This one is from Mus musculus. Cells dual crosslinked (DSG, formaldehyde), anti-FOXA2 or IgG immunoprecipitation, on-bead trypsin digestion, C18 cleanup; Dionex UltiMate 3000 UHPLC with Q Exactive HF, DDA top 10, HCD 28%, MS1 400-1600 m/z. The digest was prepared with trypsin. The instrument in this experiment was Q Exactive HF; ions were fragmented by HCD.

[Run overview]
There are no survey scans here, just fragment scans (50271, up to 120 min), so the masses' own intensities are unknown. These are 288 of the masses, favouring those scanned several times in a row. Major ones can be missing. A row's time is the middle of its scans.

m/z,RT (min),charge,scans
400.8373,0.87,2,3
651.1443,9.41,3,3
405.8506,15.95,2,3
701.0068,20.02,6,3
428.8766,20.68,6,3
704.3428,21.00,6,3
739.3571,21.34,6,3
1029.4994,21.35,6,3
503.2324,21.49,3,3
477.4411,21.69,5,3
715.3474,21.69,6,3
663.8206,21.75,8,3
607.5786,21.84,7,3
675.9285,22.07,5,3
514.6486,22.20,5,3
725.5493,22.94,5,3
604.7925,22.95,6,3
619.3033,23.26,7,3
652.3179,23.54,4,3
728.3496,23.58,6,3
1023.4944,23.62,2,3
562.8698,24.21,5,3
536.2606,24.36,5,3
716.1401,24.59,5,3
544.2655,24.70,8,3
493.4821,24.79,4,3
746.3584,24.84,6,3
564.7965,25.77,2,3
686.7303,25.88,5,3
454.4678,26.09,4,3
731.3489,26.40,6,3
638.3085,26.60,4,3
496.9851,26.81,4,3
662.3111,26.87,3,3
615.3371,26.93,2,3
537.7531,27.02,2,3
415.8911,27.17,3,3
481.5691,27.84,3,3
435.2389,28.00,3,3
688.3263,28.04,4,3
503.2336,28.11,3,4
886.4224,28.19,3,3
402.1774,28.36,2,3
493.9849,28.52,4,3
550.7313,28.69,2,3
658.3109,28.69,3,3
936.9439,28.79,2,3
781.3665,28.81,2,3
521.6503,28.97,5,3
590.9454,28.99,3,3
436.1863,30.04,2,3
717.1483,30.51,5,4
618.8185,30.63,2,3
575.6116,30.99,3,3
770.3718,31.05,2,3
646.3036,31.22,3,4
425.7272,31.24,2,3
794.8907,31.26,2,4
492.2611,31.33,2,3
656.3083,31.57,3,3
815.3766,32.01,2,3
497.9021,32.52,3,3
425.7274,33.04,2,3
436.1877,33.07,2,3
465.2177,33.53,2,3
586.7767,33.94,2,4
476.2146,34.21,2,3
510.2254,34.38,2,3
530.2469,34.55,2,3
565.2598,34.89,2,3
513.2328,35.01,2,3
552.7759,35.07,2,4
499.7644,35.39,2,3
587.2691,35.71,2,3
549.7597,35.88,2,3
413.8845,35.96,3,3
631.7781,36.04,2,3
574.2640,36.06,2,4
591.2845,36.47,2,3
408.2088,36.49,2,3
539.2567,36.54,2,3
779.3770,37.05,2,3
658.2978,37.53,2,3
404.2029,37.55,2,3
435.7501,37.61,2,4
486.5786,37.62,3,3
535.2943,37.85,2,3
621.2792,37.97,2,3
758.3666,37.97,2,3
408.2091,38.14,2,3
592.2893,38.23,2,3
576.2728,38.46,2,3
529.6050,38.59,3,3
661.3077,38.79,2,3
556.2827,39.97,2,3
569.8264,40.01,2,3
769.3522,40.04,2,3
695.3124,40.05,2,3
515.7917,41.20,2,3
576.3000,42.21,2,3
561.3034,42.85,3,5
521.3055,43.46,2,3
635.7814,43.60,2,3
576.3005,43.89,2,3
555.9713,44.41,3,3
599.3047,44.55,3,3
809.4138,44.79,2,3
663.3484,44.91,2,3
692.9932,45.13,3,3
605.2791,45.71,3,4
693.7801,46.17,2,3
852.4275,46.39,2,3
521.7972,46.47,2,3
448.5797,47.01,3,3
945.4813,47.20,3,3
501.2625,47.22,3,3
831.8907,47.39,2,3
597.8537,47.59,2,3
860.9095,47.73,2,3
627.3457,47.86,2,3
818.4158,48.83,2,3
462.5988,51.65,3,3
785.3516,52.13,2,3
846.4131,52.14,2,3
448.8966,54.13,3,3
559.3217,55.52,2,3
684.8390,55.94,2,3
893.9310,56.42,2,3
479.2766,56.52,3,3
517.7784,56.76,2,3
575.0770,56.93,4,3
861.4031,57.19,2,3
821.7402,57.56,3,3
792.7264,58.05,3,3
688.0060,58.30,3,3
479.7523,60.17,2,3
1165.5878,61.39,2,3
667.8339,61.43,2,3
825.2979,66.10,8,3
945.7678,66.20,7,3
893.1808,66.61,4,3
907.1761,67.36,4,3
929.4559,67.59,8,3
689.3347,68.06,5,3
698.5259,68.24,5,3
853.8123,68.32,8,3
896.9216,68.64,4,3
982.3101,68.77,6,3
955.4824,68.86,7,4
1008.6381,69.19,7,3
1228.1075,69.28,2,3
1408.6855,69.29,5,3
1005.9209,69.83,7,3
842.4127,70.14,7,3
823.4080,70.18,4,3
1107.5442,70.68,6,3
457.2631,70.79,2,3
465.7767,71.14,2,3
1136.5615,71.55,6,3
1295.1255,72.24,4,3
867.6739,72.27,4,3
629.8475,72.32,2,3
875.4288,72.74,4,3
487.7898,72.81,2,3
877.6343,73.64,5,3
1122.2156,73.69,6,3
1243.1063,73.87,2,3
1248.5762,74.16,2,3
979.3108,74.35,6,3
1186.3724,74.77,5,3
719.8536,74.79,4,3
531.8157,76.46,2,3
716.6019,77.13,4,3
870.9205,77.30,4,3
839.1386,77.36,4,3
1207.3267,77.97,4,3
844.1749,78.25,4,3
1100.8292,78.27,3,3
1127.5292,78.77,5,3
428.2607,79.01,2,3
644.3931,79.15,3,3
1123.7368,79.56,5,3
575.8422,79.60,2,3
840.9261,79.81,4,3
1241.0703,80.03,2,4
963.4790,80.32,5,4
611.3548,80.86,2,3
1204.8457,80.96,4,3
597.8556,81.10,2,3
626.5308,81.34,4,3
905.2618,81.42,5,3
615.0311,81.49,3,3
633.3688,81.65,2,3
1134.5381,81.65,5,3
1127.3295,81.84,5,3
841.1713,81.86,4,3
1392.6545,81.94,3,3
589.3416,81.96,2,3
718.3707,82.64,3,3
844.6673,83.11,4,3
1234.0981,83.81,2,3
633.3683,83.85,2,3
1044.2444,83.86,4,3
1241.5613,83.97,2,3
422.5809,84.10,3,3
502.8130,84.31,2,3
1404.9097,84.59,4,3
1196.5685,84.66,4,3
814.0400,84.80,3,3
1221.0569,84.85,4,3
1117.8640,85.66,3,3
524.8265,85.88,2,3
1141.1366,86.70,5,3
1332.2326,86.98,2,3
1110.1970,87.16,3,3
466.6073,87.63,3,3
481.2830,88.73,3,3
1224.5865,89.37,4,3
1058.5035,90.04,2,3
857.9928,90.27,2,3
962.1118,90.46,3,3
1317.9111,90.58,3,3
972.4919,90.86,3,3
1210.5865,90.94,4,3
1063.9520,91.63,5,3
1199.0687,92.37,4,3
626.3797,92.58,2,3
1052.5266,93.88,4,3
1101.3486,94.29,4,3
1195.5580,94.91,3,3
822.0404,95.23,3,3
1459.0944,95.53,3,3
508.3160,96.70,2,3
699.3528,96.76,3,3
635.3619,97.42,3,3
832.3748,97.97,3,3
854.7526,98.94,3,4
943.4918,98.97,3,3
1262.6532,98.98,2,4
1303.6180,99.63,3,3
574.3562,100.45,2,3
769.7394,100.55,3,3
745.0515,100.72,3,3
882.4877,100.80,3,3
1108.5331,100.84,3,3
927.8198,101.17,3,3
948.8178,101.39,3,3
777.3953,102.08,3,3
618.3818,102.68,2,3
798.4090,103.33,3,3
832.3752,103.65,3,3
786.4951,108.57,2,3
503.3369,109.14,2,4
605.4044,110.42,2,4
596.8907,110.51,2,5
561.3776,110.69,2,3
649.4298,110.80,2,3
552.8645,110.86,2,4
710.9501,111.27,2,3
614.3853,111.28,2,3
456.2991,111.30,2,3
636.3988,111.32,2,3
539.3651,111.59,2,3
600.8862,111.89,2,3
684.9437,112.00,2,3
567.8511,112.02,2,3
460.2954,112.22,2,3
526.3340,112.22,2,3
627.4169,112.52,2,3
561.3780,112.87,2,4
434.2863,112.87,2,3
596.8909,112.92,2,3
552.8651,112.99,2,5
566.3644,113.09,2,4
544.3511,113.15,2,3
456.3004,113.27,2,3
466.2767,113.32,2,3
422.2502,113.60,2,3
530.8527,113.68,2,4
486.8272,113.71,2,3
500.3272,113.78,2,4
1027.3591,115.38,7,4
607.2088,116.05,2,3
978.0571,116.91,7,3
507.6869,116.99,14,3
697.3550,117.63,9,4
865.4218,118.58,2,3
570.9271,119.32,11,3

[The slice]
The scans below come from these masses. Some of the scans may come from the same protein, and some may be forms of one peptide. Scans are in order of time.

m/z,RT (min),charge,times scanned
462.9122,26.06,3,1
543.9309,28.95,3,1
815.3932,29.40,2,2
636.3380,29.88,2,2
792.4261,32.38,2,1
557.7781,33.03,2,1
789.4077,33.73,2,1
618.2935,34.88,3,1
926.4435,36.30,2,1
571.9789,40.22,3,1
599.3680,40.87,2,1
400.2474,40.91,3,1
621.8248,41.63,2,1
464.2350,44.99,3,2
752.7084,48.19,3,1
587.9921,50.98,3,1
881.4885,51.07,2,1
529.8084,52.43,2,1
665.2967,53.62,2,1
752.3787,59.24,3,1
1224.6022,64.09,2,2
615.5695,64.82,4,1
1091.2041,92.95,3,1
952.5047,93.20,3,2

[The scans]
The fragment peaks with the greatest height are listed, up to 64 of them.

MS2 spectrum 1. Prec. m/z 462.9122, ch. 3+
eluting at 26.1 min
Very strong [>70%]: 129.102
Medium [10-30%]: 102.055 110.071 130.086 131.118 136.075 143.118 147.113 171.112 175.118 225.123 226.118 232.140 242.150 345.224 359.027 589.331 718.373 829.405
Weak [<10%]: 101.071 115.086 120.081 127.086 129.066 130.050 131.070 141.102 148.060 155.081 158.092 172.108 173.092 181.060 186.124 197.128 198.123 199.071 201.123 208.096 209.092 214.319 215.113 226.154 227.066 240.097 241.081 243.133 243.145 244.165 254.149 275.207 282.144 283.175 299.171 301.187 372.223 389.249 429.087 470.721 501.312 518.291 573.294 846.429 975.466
Peak identities:
147.113 y1
275.207 y2
389.249 y3
518.291 y4
589.331 y5
718.373 y6
846.429 y7
975.466 y8
573.294 y10^2
242.150 b2
299.171 b3
129.102 y1-H2O
130.086 y1-NH3
372.223 y3-NH3
829.405 y7-NH3
225.123 b2-NH3
282.144 b3-NH3
101.071 immonium Q
102.055 immonium E
Peptide: LQGLEQEAENKK
Confidence: 99%
Source protein: Cingulin (Cgn, P59242)

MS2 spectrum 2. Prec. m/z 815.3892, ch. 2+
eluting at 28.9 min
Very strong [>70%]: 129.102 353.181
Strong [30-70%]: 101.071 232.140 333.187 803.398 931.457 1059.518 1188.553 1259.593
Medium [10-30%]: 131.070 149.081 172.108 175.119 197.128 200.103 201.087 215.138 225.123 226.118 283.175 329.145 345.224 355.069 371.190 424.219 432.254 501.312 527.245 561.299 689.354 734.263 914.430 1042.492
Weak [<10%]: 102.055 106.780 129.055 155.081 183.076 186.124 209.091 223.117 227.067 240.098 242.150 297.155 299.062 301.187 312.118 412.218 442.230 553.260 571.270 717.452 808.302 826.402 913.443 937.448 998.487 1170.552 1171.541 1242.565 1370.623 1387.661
Peak identities:
175.119 y1
232.140 y2
333.187 y3
432.254 y4
561.299 y5
689.354 y6
803.398 y7
931.457 y8
1059.518 y9
1188.553 y10
1259.593 y11
1387.661 y12
371.190 b3
442.230 b4
571.270 b5
913.443 y8-H2O
914.430 y8-NH3
1042.492 y9-NH3
1170.552 y10-H2O
1171.541 y10-NH3
1242.565 y11-NH3
1370.623 y12-NH3
225.123 b2-H2O
353.181 b3-H2O
424.219 b4-H2O
553.260 b5-H2O
102.055 a1
215.138 a2
172.108 int QA-CO
183.076 int AE-H2O
200.103 int QA
201.087 int AE
242.150 int LQ
329.145 int QAE
101.071 immonium Q
Peptide: ELQAEQQNQEVTGR
Confidence: 90%
Source protein: Cingulin (Cgn, P59242)

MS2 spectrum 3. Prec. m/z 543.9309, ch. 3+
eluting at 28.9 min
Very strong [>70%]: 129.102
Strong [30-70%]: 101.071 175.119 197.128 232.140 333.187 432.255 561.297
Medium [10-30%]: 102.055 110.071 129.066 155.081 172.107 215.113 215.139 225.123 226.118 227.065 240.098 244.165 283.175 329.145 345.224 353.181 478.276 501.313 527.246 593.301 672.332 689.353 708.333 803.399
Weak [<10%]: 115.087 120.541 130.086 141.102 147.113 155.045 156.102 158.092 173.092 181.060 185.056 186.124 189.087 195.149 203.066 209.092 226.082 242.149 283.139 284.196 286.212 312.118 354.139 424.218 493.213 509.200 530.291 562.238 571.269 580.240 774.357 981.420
The same neutral mass as scan 2, in a different charge state and at about the same time. Shared peaks include that scan's b5, y1, y2, y3, y4, y5, y6 and y7.
Peak identities:
175.119 y1
232.140 y2
333.187 y3
432.255 y4
561.297 y5
689.353 y6
803.399 y7
571.269 b5
158.092 y1-NH3
215.113 y2-NH3
672.332 y6-NH3
225.123 b2-H2O
353.181 b3-H2O
424.218 b4-H2O
102.055 a1
215.139 a2
329.145 int QAE
101.071 immonium Q
Peptide: ELQAEQQNQEVTGR
Confidence: 99%
Source protein: Cingulin (Cgn, P59242)

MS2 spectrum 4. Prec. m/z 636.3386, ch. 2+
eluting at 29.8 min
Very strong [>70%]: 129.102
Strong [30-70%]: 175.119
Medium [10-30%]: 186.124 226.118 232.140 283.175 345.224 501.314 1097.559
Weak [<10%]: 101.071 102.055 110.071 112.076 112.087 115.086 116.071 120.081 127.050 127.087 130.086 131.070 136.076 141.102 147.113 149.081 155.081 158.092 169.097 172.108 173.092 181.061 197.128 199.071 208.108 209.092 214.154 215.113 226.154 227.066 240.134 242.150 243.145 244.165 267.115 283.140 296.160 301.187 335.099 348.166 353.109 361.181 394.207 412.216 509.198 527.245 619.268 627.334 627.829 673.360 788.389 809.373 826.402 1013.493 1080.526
Peak identities:
175.119 y1
361.181 y3
619.268 y5
242.150 b2
1097.559 b10
158.092 y1-NH3
1013.493 y9-NH3
296.160 b3-NH3
1080.526 b10-NH3
101.071 a1
214.154 a2
627.334 p-H2O^2
627.829 p-NH3^2
102.055 immonium E
112.087 immonium R-NH3
Peptide: QLAALREEADR
Confidence: 90%
Source protein: Cingulin (Cgn, P59242)

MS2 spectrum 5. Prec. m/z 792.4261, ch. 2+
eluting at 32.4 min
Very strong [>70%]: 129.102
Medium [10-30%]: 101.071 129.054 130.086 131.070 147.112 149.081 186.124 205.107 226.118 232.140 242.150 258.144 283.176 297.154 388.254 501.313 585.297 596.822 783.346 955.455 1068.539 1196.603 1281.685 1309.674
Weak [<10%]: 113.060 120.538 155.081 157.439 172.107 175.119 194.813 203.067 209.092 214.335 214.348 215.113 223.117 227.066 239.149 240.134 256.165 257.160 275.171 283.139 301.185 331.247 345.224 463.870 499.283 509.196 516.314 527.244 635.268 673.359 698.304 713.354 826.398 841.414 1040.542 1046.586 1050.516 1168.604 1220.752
Peak identities:
147.112 y1
275.171 y2
388.254 y3
516.314 y4
585.297 b5
713.354 b6
841.414 b7
955.455 b8
1068.539 b9
1196.603 b10
1309.674 b11
129.102 y1-H2O
130.086 y1-NH3
257.160 y2-H2O
258.144 y2-NH3
499.283 y4-NH3
1040.542 a9
1168.604 a10
1281.685 a11
101.071 immonium Q
Peptide: GRELEQQNLQLQK
Confidence: 99%
Source protein: Cingulin (Cgn, P59242)

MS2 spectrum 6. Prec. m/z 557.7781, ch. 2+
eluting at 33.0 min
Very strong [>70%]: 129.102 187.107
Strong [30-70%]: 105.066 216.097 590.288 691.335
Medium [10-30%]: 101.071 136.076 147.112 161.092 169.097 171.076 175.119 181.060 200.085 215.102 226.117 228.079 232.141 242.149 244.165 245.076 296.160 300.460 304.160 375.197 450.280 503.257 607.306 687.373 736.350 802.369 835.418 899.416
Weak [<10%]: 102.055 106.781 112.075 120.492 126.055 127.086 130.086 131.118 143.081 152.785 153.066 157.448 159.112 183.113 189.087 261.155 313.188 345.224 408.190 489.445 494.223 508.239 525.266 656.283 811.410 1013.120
Peak identities:
175.119 y1
304.160 y2
375.197 y3
503.257 y4
590.288 y5
691.335 y6
296.160 b3
525.266 b5
802.369 y7-NH3
508.239 b5-NH3
313.188 int ALQ
101.071 immonium Q
102.055 immonium E
Peptide: [-17.0265]-QALQTSQAER
Confidence: 99%
Source protein: Cingulin (Cgn, P59242)
Likely co-fragmented peptide: SQYEIM[+15.9949]AEK, 2+, precursor 557.76. Ions: y1 147.112, b2 216.097, y4 494.223, y5 607.306, y6 736.350, y7 899.416

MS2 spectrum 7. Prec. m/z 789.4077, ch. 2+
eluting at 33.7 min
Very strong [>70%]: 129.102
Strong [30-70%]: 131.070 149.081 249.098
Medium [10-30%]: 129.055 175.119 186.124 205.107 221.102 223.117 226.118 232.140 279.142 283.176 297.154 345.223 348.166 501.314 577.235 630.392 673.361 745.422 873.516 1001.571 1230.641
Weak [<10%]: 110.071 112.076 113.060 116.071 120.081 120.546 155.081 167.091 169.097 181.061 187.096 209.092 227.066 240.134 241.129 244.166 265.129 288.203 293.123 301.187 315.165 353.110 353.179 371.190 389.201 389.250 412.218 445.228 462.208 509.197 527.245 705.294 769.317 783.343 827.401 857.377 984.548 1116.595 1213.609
Peak identities:
175.119 y1
288.203 y2
389.250 y3
630.392 y5
745.422 y6
873.516 y7
1001.571 y8
1116.595 y9
1230.641 y10
249.098 b2
348.166 b3
462.208 b4
577.235 b5
705.294 b6
984.548 y8-NH3
1213.609 y10-NH3
221.102 a2
110.071 immonium H
Peptide: [-17.0265]-QHVNDQKDQLTLR
Confidence: 99%
Source protein: Cingulin (Cgn, P59242)

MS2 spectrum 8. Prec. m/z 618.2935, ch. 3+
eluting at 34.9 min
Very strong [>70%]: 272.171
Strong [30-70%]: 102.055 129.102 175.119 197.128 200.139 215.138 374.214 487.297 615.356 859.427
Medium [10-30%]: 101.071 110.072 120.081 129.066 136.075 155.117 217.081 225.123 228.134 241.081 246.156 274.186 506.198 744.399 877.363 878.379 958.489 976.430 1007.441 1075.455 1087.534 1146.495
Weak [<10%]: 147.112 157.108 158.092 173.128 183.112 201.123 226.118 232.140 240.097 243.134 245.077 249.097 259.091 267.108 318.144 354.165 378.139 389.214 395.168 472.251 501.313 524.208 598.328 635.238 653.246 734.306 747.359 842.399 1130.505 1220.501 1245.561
Peak identities:
175.119 y1
246.156 y2
374.214 y3
487.297 y4
615.356 y5
744.399 y6
859.427 y7
958.489 y8
1087.534 y9
243.134 b2
157.108 y1-H2O
158.092 y1-NH3
598.328 y5-NH3
842.399 y7-NH3
225.123 b2-H2O
354.165 b3-H2O
877.363 b7-H2O
976.430 b8-H2O
1220.501 b10-H2O
102.055 a1
215.138 a2
217.081 int N[+0.9840]E-CO
241.081 int EE-H2O
245.077 int N[+0.9840]E
249.097 int HE-H2O
259.091 int EE
267.108 int HE
395.168 int EQH
524.208 int EEQH
101.071 immonium Q
110.072 immonium H
Peptide: ELEEQHEVN[+0.9840]EQLQAR
Confidence: 99%
Source protein: Cingulin (Cgn, P59242)

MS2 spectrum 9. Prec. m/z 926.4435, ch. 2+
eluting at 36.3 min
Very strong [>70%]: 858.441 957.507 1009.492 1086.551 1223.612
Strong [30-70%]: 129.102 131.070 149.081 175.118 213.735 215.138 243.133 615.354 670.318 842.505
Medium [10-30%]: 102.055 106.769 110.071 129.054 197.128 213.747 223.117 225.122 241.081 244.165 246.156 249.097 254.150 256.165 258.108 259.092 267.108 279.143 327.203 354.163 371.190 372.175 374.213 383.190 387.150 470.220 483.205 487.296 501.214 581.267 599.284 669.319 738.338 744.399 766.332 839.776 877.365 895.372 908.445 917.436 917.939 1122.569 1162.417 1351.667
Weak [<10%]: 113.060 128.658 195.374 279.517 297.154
Compared with scan 8, this peptide measures about 0.99 Da lighter. Recurring here: scan 8's b2, y1, y2, y3, y4, y5 and y6. Moved by the same mass: that scan's y7 to 858.441, y8 to 957.507, y9 to 1086.551.
Peak identities:
175.118 y1
246.156 y2
374.213 y3
487.296 y4
615.354 y5
744.399 y6
858.441 y7
957.507 y8
1086.551 y9
1223.612 y10
1351.667 y11
243.133 b2
372.175 b3
501.214 b4
766.332 b6
895.372 b7
225.122 b2-H2O
354.163 b3-H2O
483.205 b4-H2O
877.365 b7-H2O
102.055 a1
215.138 a2
738.338 a6
917.436 p-H2O^2
917.939 p-NH3^2
241.081 int EE-H2O
249.097 int HE-H2O
258.108 int EQ
259.092 int EE
267.108 int HE
371.190 int EQL
387.150 int EEQ
110.071 immonium H
Peptide: ELEEQHEVNEQLQAR
Confidence: 99%
Source protein: Cingulin (Cgn, P59242)

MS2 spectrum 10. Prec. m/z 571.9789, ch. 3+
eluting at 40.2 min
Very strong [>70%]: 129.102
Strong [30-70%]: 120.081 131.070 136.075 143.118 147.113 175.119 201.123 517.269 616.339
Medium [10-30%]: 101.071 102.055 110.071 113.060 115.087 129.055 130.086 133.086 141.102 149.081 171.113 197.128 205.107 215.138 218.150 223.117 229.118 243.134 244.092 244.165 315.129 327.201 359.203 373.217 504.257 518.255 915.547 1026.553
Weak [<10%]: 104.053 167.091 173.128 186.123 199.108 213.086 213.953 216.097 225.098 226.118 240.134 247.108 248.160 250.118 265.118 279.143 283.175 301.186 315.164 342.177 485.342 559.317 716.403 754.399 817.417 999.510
Peak identities:
175.119 y1
359.203 y3
517.269 y5
616.339 y6
1026.553 y10
171.113 b2
999.510 b9
342.177 y3-NH3
143.118 a2
102.055 immonium E
104.053 immonium M
Peptide: AVLM[+15.9949]EKPDVVVGTPSR
Confidence: 90%
Source protein: Probable ATP-dependent RNA helicase DDX56 (Ddx56, Q9D0R4)

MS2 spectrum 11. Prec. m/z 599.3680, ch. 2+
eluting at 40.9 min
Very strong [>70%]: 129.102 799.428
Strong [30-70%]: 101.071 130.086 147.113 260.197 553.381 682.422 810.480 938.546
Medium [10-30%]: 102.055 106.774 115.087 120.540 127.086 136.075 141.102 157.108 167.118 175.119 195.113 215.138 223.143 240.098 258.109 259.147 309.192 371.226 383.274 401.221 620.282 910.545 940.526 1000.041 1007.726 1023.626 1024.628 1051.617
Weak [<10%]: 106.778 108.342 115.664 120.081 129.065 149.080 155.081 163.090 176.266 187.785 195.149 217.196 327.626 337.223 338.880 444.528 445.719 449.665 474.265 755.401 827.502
Peak identities:
147.113 y1
260.197 y2
383.274 b3
553.381 b5
682.422 b6
810.480 b7
938.546 b8
1051.617 b9
129.102 y1-H2O
130.086 y1-NH3
371.226 y3-NH3
1023.626 y9-H2O
910.545 a8
101.071 immonium Q
102.055 immonium E
1024.628 y9-H2O iso1
Peptide: RILGLEQQLK
Confidence: 99%
Source protein: Cingulin (Cgn, P59242)

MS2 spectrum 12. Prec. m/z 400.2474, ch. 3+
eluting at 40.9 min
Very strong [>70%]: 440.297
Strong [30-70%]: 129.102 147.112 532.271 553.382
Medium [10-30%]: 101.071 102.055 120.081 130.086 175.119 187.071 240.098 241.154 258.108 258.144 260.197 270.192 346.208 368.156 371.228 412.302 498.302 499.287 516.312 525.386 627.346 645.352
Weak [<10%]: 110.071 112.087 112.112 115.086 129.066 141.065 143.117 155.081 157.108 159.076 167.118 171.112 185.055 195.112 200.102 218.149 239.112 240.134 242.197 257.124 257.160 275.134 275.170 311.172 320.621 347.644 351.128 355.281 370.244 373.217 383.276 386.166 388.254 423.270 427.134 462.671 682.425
Peak identities:
147.112 y1
260.197 y2
388.254 y3
516.312 y4
645.352 y5
270.192 b2
383.276 b3
440.297 b4
553.382 b5
682.425 b6
129.102 y1-H2O
130.086 y1-NH3
370.244 y3-H2O
371.228 y3-NH3
498.302 y4-H2O
499.287 y4-NH3
627.346 y5-H2O
423.270 b4-NH3
242.197 a2
355.281 a3
412.302 a4
525.386 a5
143.117 int LG-CO
171.112 int LG
240.098 int EQ-H2O
257.124 int QQ
258.108 int EQ
368.156 int EQQ-H2O
386.166 int EQQ
101.071 immonium Q
102.055 immonium E
112.087 immonium R-NH3
Peptide: RILGLEQQLK with an M+1 precursor
Confidence: 99%
Source protein: Cingulin (Cgn, P59242)

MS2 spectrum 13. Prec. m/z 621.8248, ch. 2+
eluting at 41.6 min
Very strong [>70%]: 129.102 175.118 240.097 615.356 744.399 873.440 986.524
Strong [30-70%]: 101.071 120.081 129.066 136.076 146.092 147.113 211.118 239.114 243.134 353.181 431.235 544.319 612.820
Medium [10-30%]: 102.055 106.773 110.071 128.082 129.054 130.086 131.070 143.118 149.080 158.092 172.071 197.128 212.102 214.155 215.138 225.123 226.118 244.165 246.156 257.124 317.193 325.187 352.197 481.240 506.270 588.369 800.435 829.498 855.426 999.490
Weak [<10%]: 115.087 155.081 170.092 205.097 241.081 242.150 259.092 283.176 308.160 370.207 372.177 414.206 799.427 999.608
Peak identities:
175.118 y1
246.156 y2
317.193 y3
431.235 y4
544.319 y5
615.356 y6
744.399 y7
873.440 y8
986.524 y9
257.124 b2
370.207 b3
158.092 y1-NH3
414.206 y4-NH3
855.426 y8-H2O
239.114 b2-H2O
240.097 b2-NH3
352.197 b3-H2O
353.181 b3-NH3
481.240 b4-H2O
101.071 a1
612.820 p-H2O^2
214.155 int QL-CO
215.138 int LE-CO
225.123 int LE-H2O
241.081 int EE-H2O
242.150 int QL
243.134 int LE
259.092 int EE
372.177 int LEE
102.055 immonium E
Peptide: QQLEEALNAAR
Confidence: 99%
Source protein: a variant or close relative of Cingulin (Cgn, P59242)

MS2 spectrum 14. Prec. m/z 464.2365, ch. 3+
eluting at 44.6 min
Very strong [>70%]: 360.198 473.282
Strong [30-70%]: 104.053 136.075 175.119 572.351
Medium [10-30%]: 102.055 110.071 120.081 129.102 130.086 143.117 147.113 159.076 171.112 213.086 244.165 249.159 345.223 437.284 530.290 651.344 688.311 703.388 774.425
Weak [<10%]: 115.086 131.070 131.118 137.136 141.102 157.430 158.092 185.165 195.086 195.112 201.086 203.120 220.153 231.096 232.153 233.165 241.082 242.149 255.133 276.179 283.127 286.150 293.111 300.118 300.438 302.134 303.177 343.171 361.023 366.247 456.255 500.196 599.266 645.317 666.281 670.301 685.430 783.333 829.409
Peak identities:
175.119 y1
303.177 y2
360.198 y3
473.282 y4
572.351 y5
703.388 y6
774.425 y7
171.112 b2
688.311 b7
158.092 y1-NH3
286.150 y2-NH3
343.171 y3-NH3
456.255 y4-NH3
599.266 b6-H2O
670.301 b7-H2O
143.117 a2
159.076 int AS
201.086 int EA
213.086 int ET-H2O
231.096 int ET
302.134 int TEA
102.055 immonium E
104.053 immonium M
Peptide: VASETEAMVLGQR
Confidence: 99%
Source protein: a variant or close relative of Cingulin (Cgn, P59242)

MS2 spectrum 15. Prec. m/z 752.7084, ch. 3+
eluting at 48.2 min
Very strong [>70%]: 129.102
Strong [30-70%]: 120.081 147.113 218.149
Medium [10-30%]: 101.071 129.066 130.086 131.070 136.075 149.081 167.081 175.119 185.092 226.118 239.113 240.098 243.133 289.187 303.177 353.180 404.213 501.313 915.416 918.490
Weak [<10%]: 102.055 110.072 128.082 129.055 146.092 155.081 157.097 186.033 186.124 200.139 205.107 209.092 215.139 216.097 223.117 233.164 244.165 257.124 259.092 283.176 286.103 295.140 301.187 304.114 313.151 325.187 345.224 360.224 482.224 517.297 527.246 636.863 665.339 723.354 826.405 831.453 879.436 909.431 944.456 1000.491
Peak identities:
147.113 y1
218.149 y2
289.187 y3
360.224 y4
665.339 y13^2
879.436 y17^2
1000.491 y19^2
257.124 b2
129.102 y1-H2O
130.086 y1-NH3
200.139 y2-H2O
239.113 b2-H2O
240.098 b2-NH3
353.180 b3-NH3
482.224 b4-NH3
909.431 b8-H2O
101.071 a1
102.055 immonium E
Peptide: QQLEEALN[+0.9840]AAREEEGNLAAAK
Confidence: 80%
Could also be: QQLEEALNAAREEEGN[+0.9840]LAAAK (5%)
The doubt is over which residue is modified.
Source protein: a variant or close relative of Cingulin (Cgn, P59242)

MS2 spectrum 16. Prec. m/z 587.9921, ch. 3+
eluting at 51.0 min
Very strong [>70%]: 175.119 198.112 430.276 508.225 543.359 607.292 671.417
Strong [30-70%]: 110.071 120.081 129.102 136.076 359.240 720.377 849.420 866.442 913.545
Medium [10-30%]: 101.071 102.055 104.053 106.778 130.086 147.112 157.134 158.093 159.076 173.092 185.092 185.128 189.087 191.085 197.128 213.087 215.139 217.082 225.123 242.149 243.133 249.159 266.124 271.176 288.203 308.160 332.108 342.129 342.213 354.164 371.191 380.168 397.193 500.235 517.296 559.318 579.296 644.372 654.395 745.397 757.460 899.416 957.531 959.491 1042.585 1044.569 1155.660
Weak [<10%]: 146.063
Peak identities:
175.119 y1
288.203 y2
359.240 y3
430.276 y4
543.359 y5
671.417 y6
913.545 y7
1042.585 y8
266.124 b2
380.168 b3
508.225 b4
607.292 b5
720.377 b6
849.420 b7
158.093 y1-NH3
271.176 y2-NH3
342.213 y3-NH3
654.395 y6-NH3
579.296 a5
157.134 int LA-CO
185.128 int LA
215.139 int LE-CO
225.123 int LE-H2O
242.149 int QL
243.133 int LE
371.191 int K[+114.0317]Q
500.235 int EK[+114.0317]Q
101.071 immonium Q
102.055 immonium E
110.071 immonium H
Peptide: HQNQVLEK[+114.0317]QLAALR
Confidence: 90%
Source protein: a variant or close relative of Cingulin (Cgn, P59242)

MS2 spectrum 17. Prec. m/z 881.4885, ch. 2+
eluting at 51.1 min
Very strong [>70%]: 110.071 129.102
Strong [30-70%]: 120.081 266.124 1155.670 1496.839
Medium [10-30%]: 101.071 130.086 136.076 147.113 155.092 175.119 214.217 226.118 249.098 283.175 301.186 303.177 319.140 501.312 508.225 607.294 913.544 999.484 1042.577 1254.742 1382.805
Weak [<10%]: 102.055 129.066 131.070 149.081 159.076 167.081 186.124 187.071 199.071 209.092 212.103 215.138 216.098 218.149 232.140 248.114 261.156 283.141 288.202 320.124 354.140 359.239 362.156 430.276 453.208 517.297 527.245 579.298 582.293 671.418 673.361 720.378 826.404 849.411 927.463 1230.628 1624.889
Same neutral mass as scan 16, at another charge and at about the same time. A modification may sit on another residue here, which would move the fragments between the two sites. Shared peaks include that scan's b6, b7, y1, y2, y3, y4, y6 and y7.
Peak identities:
175.119 y1
288.202 y2
359.239 y3
430.276 y4
671.418 y6
913.544 y7
1155.670 y9
1254.742 y10
1382.805 y11
1496.839 y12
1624.889 y13
266.124 b2
508.225 b4
607.294 b5
720.378 b6
849.411 b7
248.114 b2-H2O
249.098 b2-NH3
362.156 b3-H2O
579.298 a5
101.071 immonium Q
102.055 immonium E
110.071 immonium H
Peptide: HQNQVLEK[+114.0429]QLAALR
Confidence: 90%
Source protein: a variant or close relative of Cingulin (Cgn, P59242)

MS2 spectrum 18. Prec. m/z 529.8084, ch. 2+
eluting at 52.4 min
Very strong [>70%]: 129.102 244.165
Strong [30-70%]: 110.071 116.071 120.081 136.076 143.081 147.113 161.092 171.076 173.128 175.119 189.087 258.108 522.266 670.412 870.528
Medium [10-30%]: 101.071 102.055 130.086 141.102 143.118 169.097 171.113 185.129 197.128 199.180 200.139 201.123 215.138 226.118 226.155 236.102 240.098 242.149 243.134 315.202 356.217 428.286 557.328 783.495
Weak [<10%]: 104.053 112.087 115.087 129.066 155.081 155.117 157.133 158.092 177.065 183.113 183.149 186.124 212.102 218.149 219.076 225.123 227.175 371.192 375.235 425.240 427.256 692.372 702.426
Peak identities:
147.113 y1
244.165 y2
315.202 y3
428.286 y4
557.328 y5
670.412 y6
783.495 y7
870.528 y8
189.087 b2
129.102 y1-H2O
130.086 y1-NH3
226.155 y2-H2O
427.256 y8-NH3^2
171.076 b2-H2O
258.108 b3-H2O
371.192 b4-H2O
161.092 a2
356.217 int LLE
102.055 immonium E
Peptide: STSLLELAPK
Confidence: 99%
Source protein: Cingulin (Cgn, P59242)

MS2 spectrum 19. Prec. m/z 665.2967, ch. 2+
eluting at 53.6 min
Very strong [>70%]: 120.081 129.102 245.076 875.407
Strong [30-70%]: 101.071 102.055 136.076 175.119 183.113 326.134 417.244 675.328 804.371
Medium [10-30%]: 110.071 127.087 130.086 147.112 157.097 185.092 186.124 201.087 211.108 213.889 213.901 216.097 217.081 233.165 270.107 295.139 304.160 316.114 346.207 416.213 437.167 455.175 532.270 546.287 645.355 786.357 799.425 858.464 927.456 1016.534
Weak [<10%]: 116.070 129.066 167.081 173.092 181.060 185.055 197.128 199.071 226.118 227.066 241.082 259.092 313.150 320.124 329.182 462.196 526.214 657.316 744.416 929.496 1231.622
Peak identities:
175.119 y1
304.160 y2
417.244 y3
546.287 y4
675.328 y5
804.371 y6
875.407 y7
211.108 b2
326.134 b3
455.175 b4
526.214 b5
657.316 y5-H2O
786.357 y6-H2O
437.167 b4-H2O
183.113 a2
316.114 int DEA
101.071 immonium Q
102.055 immonium E
Peptide: [-17.0265]-QVDEAEEEIER
Confidence: 99%
Source protein: Cingulin (Cgn, P59242)

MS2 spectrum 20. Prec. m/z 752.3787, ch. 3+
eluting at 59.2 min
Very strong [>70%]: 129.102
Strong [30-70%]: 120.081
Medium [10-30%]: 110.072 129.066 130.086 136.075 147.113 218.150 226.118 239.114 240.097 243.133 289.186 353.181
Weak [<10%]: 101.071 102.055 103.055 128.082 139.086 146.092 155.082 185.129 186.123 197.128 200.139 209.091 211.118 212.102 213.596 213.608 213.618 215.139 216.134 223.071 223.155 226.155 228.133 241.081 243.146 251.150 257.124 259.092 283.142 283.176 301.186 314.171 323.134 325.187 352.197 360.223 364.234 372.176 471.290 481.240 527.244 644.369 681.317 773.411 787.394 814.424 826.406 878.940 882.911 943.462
Peak identities:
147.113 y1
218.150 y2
289.186 y3
360.223 y4
644.369 y7
773.411 y8
814.424 y16^2
878.940 y17^2
943.462 y18^2
257.124 b2
129.102 y1-H2O
130.086 y1-NH3
200.139 y2-H2O
314.171 y7-NH3^2
239.114 b2-H2O
240.097 b2-NH3
352.197 b3-H2O
353.181 b3-NH3
481.240 b4-H2O
681.317 b6-H2O
882.911 b16-H2O^2
101.071 a1
372.176 int LEE
102.055 immonium E
Peptide: QQLEEALNAAREEEGNLAAAK
Confidence: 99%
Source protein: a variant or close relative of Cingulin (Cgn, P59242)

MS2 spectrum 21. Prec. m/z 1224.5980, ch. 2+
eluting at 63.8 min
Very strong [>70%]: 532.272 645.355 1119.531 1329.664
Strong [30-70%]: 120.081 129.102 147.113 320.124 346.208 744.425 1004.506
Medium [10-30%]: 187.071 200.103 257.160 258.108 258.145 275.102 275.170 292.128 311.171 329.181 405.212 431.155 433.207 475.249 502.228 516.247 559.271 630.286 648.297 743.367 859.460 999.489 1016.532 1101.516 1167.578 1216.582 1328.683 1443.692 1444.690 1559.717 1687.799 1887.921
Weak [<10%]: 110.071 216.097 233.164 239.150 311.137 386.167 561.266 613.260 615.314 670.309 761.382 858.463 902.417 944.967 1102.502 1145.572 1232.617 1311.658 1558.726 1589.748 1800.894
Peak identities:
147.113 y1
1004.506 y8
1589.748 y14
902.417 y16^2
433.207 b4
532.272 b5
645.355 b6
744.425 b7
859.460 b8
1145.572 b11
1444.690 b14
1887.921 b18
1443.692 y13-H2O
999.489 y18-H2O^2
1329.664 b13-H2O
129.102 a2
405.212 a4
216.097 int QS
258.108 int QE
475.249 int VFEV
120.081 immonium F
Peptide: GVFEVIVDQSACVPQESVEERK
Confidence: 55%
Source protein: Ribosomal RNA processing protein 1 homolog B (Rrp1b, Q91YK2), if the peptide is right

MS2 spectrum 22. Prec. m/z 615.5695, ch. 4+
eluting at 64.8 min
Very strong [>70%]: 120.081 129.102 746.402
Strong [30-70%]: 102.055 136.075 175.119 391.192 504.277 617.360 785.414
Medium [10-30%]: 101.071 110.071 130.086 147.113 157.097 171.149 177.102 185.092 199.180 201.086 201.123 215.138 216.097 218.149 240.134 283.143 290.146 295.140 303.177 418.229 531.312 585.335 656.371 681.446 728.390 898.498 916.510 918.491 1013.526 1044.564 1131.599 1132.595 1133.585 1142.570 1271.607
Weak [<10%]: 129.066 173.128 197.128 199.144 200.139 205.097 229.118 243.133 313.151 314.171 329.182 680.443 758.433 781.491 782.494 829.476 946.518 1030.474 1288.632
Peak identities:
175.119 y1
290.146 y2
391.192 y3
504.277 y4
617.360 y5
746.402 y6
946.518 y8
585.335 b5
656.371 b6
785.414 b7
898.498 b8
1013.526 b9
1142.570 b10
1271.607 b11
728.390 y6-H2O
314.171 int LEA
102.055 immonium E
Peptide: VSRLEAELDEEKNTVELLTDR
Confidence: 99%
Source protein: Cingulin (Cgn, P59242)

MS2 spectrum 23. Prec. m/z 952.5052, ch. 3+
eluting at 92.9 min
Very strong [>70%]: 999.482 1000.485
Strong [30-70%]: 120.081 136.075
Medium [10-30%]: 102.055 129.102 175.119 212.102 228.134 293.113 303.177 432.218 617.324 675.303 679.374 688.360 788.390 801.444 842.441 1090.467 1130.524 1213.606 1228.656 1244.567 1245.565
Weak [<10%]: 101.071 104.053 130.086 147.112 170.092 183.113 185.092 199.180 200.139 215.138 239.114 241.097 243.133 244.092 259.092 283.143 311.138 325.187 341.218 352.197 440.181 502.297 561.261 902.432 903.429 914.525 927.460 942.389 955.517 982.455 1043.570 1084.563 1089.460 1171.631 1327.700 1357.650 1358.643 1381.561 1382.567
Peak identities:
147.112 y1
502.297 y4
617.324 y5
688.360 y6
801.444 y7
914.525 y8
1043.570 y9
1171.631 y11
1228.656 y12
239.114 b2
352.197 b3
679.374 b6
842.441 b7
955.517 b8
1084.563 b9
1213.606 b10
129.102 y1-H2O
130.086 y1-NH3
101.071 immonium Q
102.055 immonium E
136.075 immonium Y
Peptide: THLIDVYLEELTTVGGAELLADQNLK
Confidence: 99%
Source protein: Ribosomal RNA processing protein 1 homolog B (Rrp1b, Q91YK2)

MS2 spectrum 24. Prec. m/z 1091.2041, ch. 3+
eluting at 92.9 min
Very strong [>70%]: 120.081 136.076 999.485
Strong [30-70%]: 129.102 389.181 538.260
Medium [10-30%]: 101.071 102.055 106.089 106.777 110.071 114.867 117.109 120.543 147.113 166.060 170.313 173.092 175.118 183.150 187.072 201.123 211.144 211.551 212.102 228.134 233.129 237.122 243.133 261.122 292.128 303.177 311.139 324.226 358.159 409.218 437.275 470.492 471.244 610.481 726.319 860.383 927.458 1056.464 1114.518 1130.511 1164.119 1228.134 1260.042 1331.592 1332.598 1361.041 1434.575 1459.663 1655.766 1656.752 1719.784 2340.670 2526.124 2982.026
Peak identities:
175.118 y1
409.218 y3
538.260 y4
1056.464 y8
1331.592 y10
860.383 y13^2
243.133 b2
358.159 b3
471.244 b4
1114.518 b11
261.122 y4-NH3^2
1655.766 y13-CH4SO
324.226 int PIL
389.181 int PYQ
101.071 immonium Q
102.055 immonium E
120.081 immonium F
136.076 immonium Y
1332.598 y10 iso1
Peptide: IEDLLSGEGEAPILLPYQFQM[+15.9949]EEIESFR with an M+2 precursor
Confidence: 90%
Source protein: Probable ATP-dependent RNA helicase DDX56 (Ddx56, Q9D0R4)

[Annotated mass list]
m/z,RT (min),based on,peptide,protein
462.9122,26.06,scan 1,LQGLEQEAENKK,Cgn
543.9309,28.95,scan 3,ELQAEQQNQEVTGR,Cgn
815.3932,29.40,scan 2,ELQAEQQNQEVTGR,Cgn
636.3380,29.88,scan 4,QLAALREEADR,Cgn
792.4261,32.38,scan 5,GRELEQQNLQLQK,Cgn
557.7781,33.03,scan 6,[-17.0265]-QALQTSQAER,Cgn
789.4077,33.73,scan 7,[-17.0265]-QHVNDQKDQLTLR,Cgn
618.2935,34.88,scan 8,ELEEQHEVN[+0.9840]EQLQAR,Cgn
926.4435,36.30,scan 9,ELEEQHEVNEQLQAR,Cgn
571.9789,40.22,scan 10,AVLM[+15.9949]EKPDVVVGTPSR,Ddx56
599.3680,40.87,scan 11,RILGLEQQLK,Cgn
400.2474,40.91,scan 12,RILGLEQQLK with an M+1 precursor,Cgn
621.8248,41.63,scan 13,QQLEEALNAAR,a variant or close relative of Cgn
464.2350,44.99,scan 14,VASETEAMVLGQR,a variant or close relative of Cgn
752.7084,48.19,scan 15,QQLEEALN[+0.9840]AAREEEGNLAAAK (site uncertain),a variant or close relative of Cgn
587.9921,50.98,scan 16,HQNQVLEK[+114.0317]QLAALR,a variant or close relative of Cgn
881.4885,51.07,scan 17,HQNQVLEK[+114.0429]QLAALR,a variant or close relative of Cgn
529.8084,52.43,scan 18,STSLLELAPK,Cgn
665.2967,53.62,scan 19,[-17.0265]-QVDEAEEEIER,Cgn
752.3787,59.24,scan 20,QQLEEALNAAREEEGNLAAAK,a variant or close relative of Cgn
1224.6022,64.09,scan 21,GVFEVIVDQSACVPQESVEERK (uncertain),"Rrp1b, if the peptide is right"
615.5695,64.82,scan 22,VSRLEAELDEEKNTVELLTDR,Cgn
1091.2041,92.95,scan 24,IEDLLSGEGEAPILLPYQFQM[+15.9949]EEIESFR with an M+2 precursor,Ddx56
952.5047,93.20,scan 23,THLIDVYLEELTTVGGAELLADQNLK,Rrp1b

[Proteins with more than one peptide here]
- Scans 1, 2, 3, 4, 5, 6, 7, 8, 9, 11, 12, 13, 14, 15, 16, 17, 18, 19, 20 and 22: 15 peptides of Cingulin (Cgn, P59242) or of its close relatives.
- Scans 10 and 24: 2 peptides of Probable ATP-dependent RNA helicase DDX56 (Ddx56, Q9D0R4). These scans cover residues 129-144 and 400-427 of its 546 residues.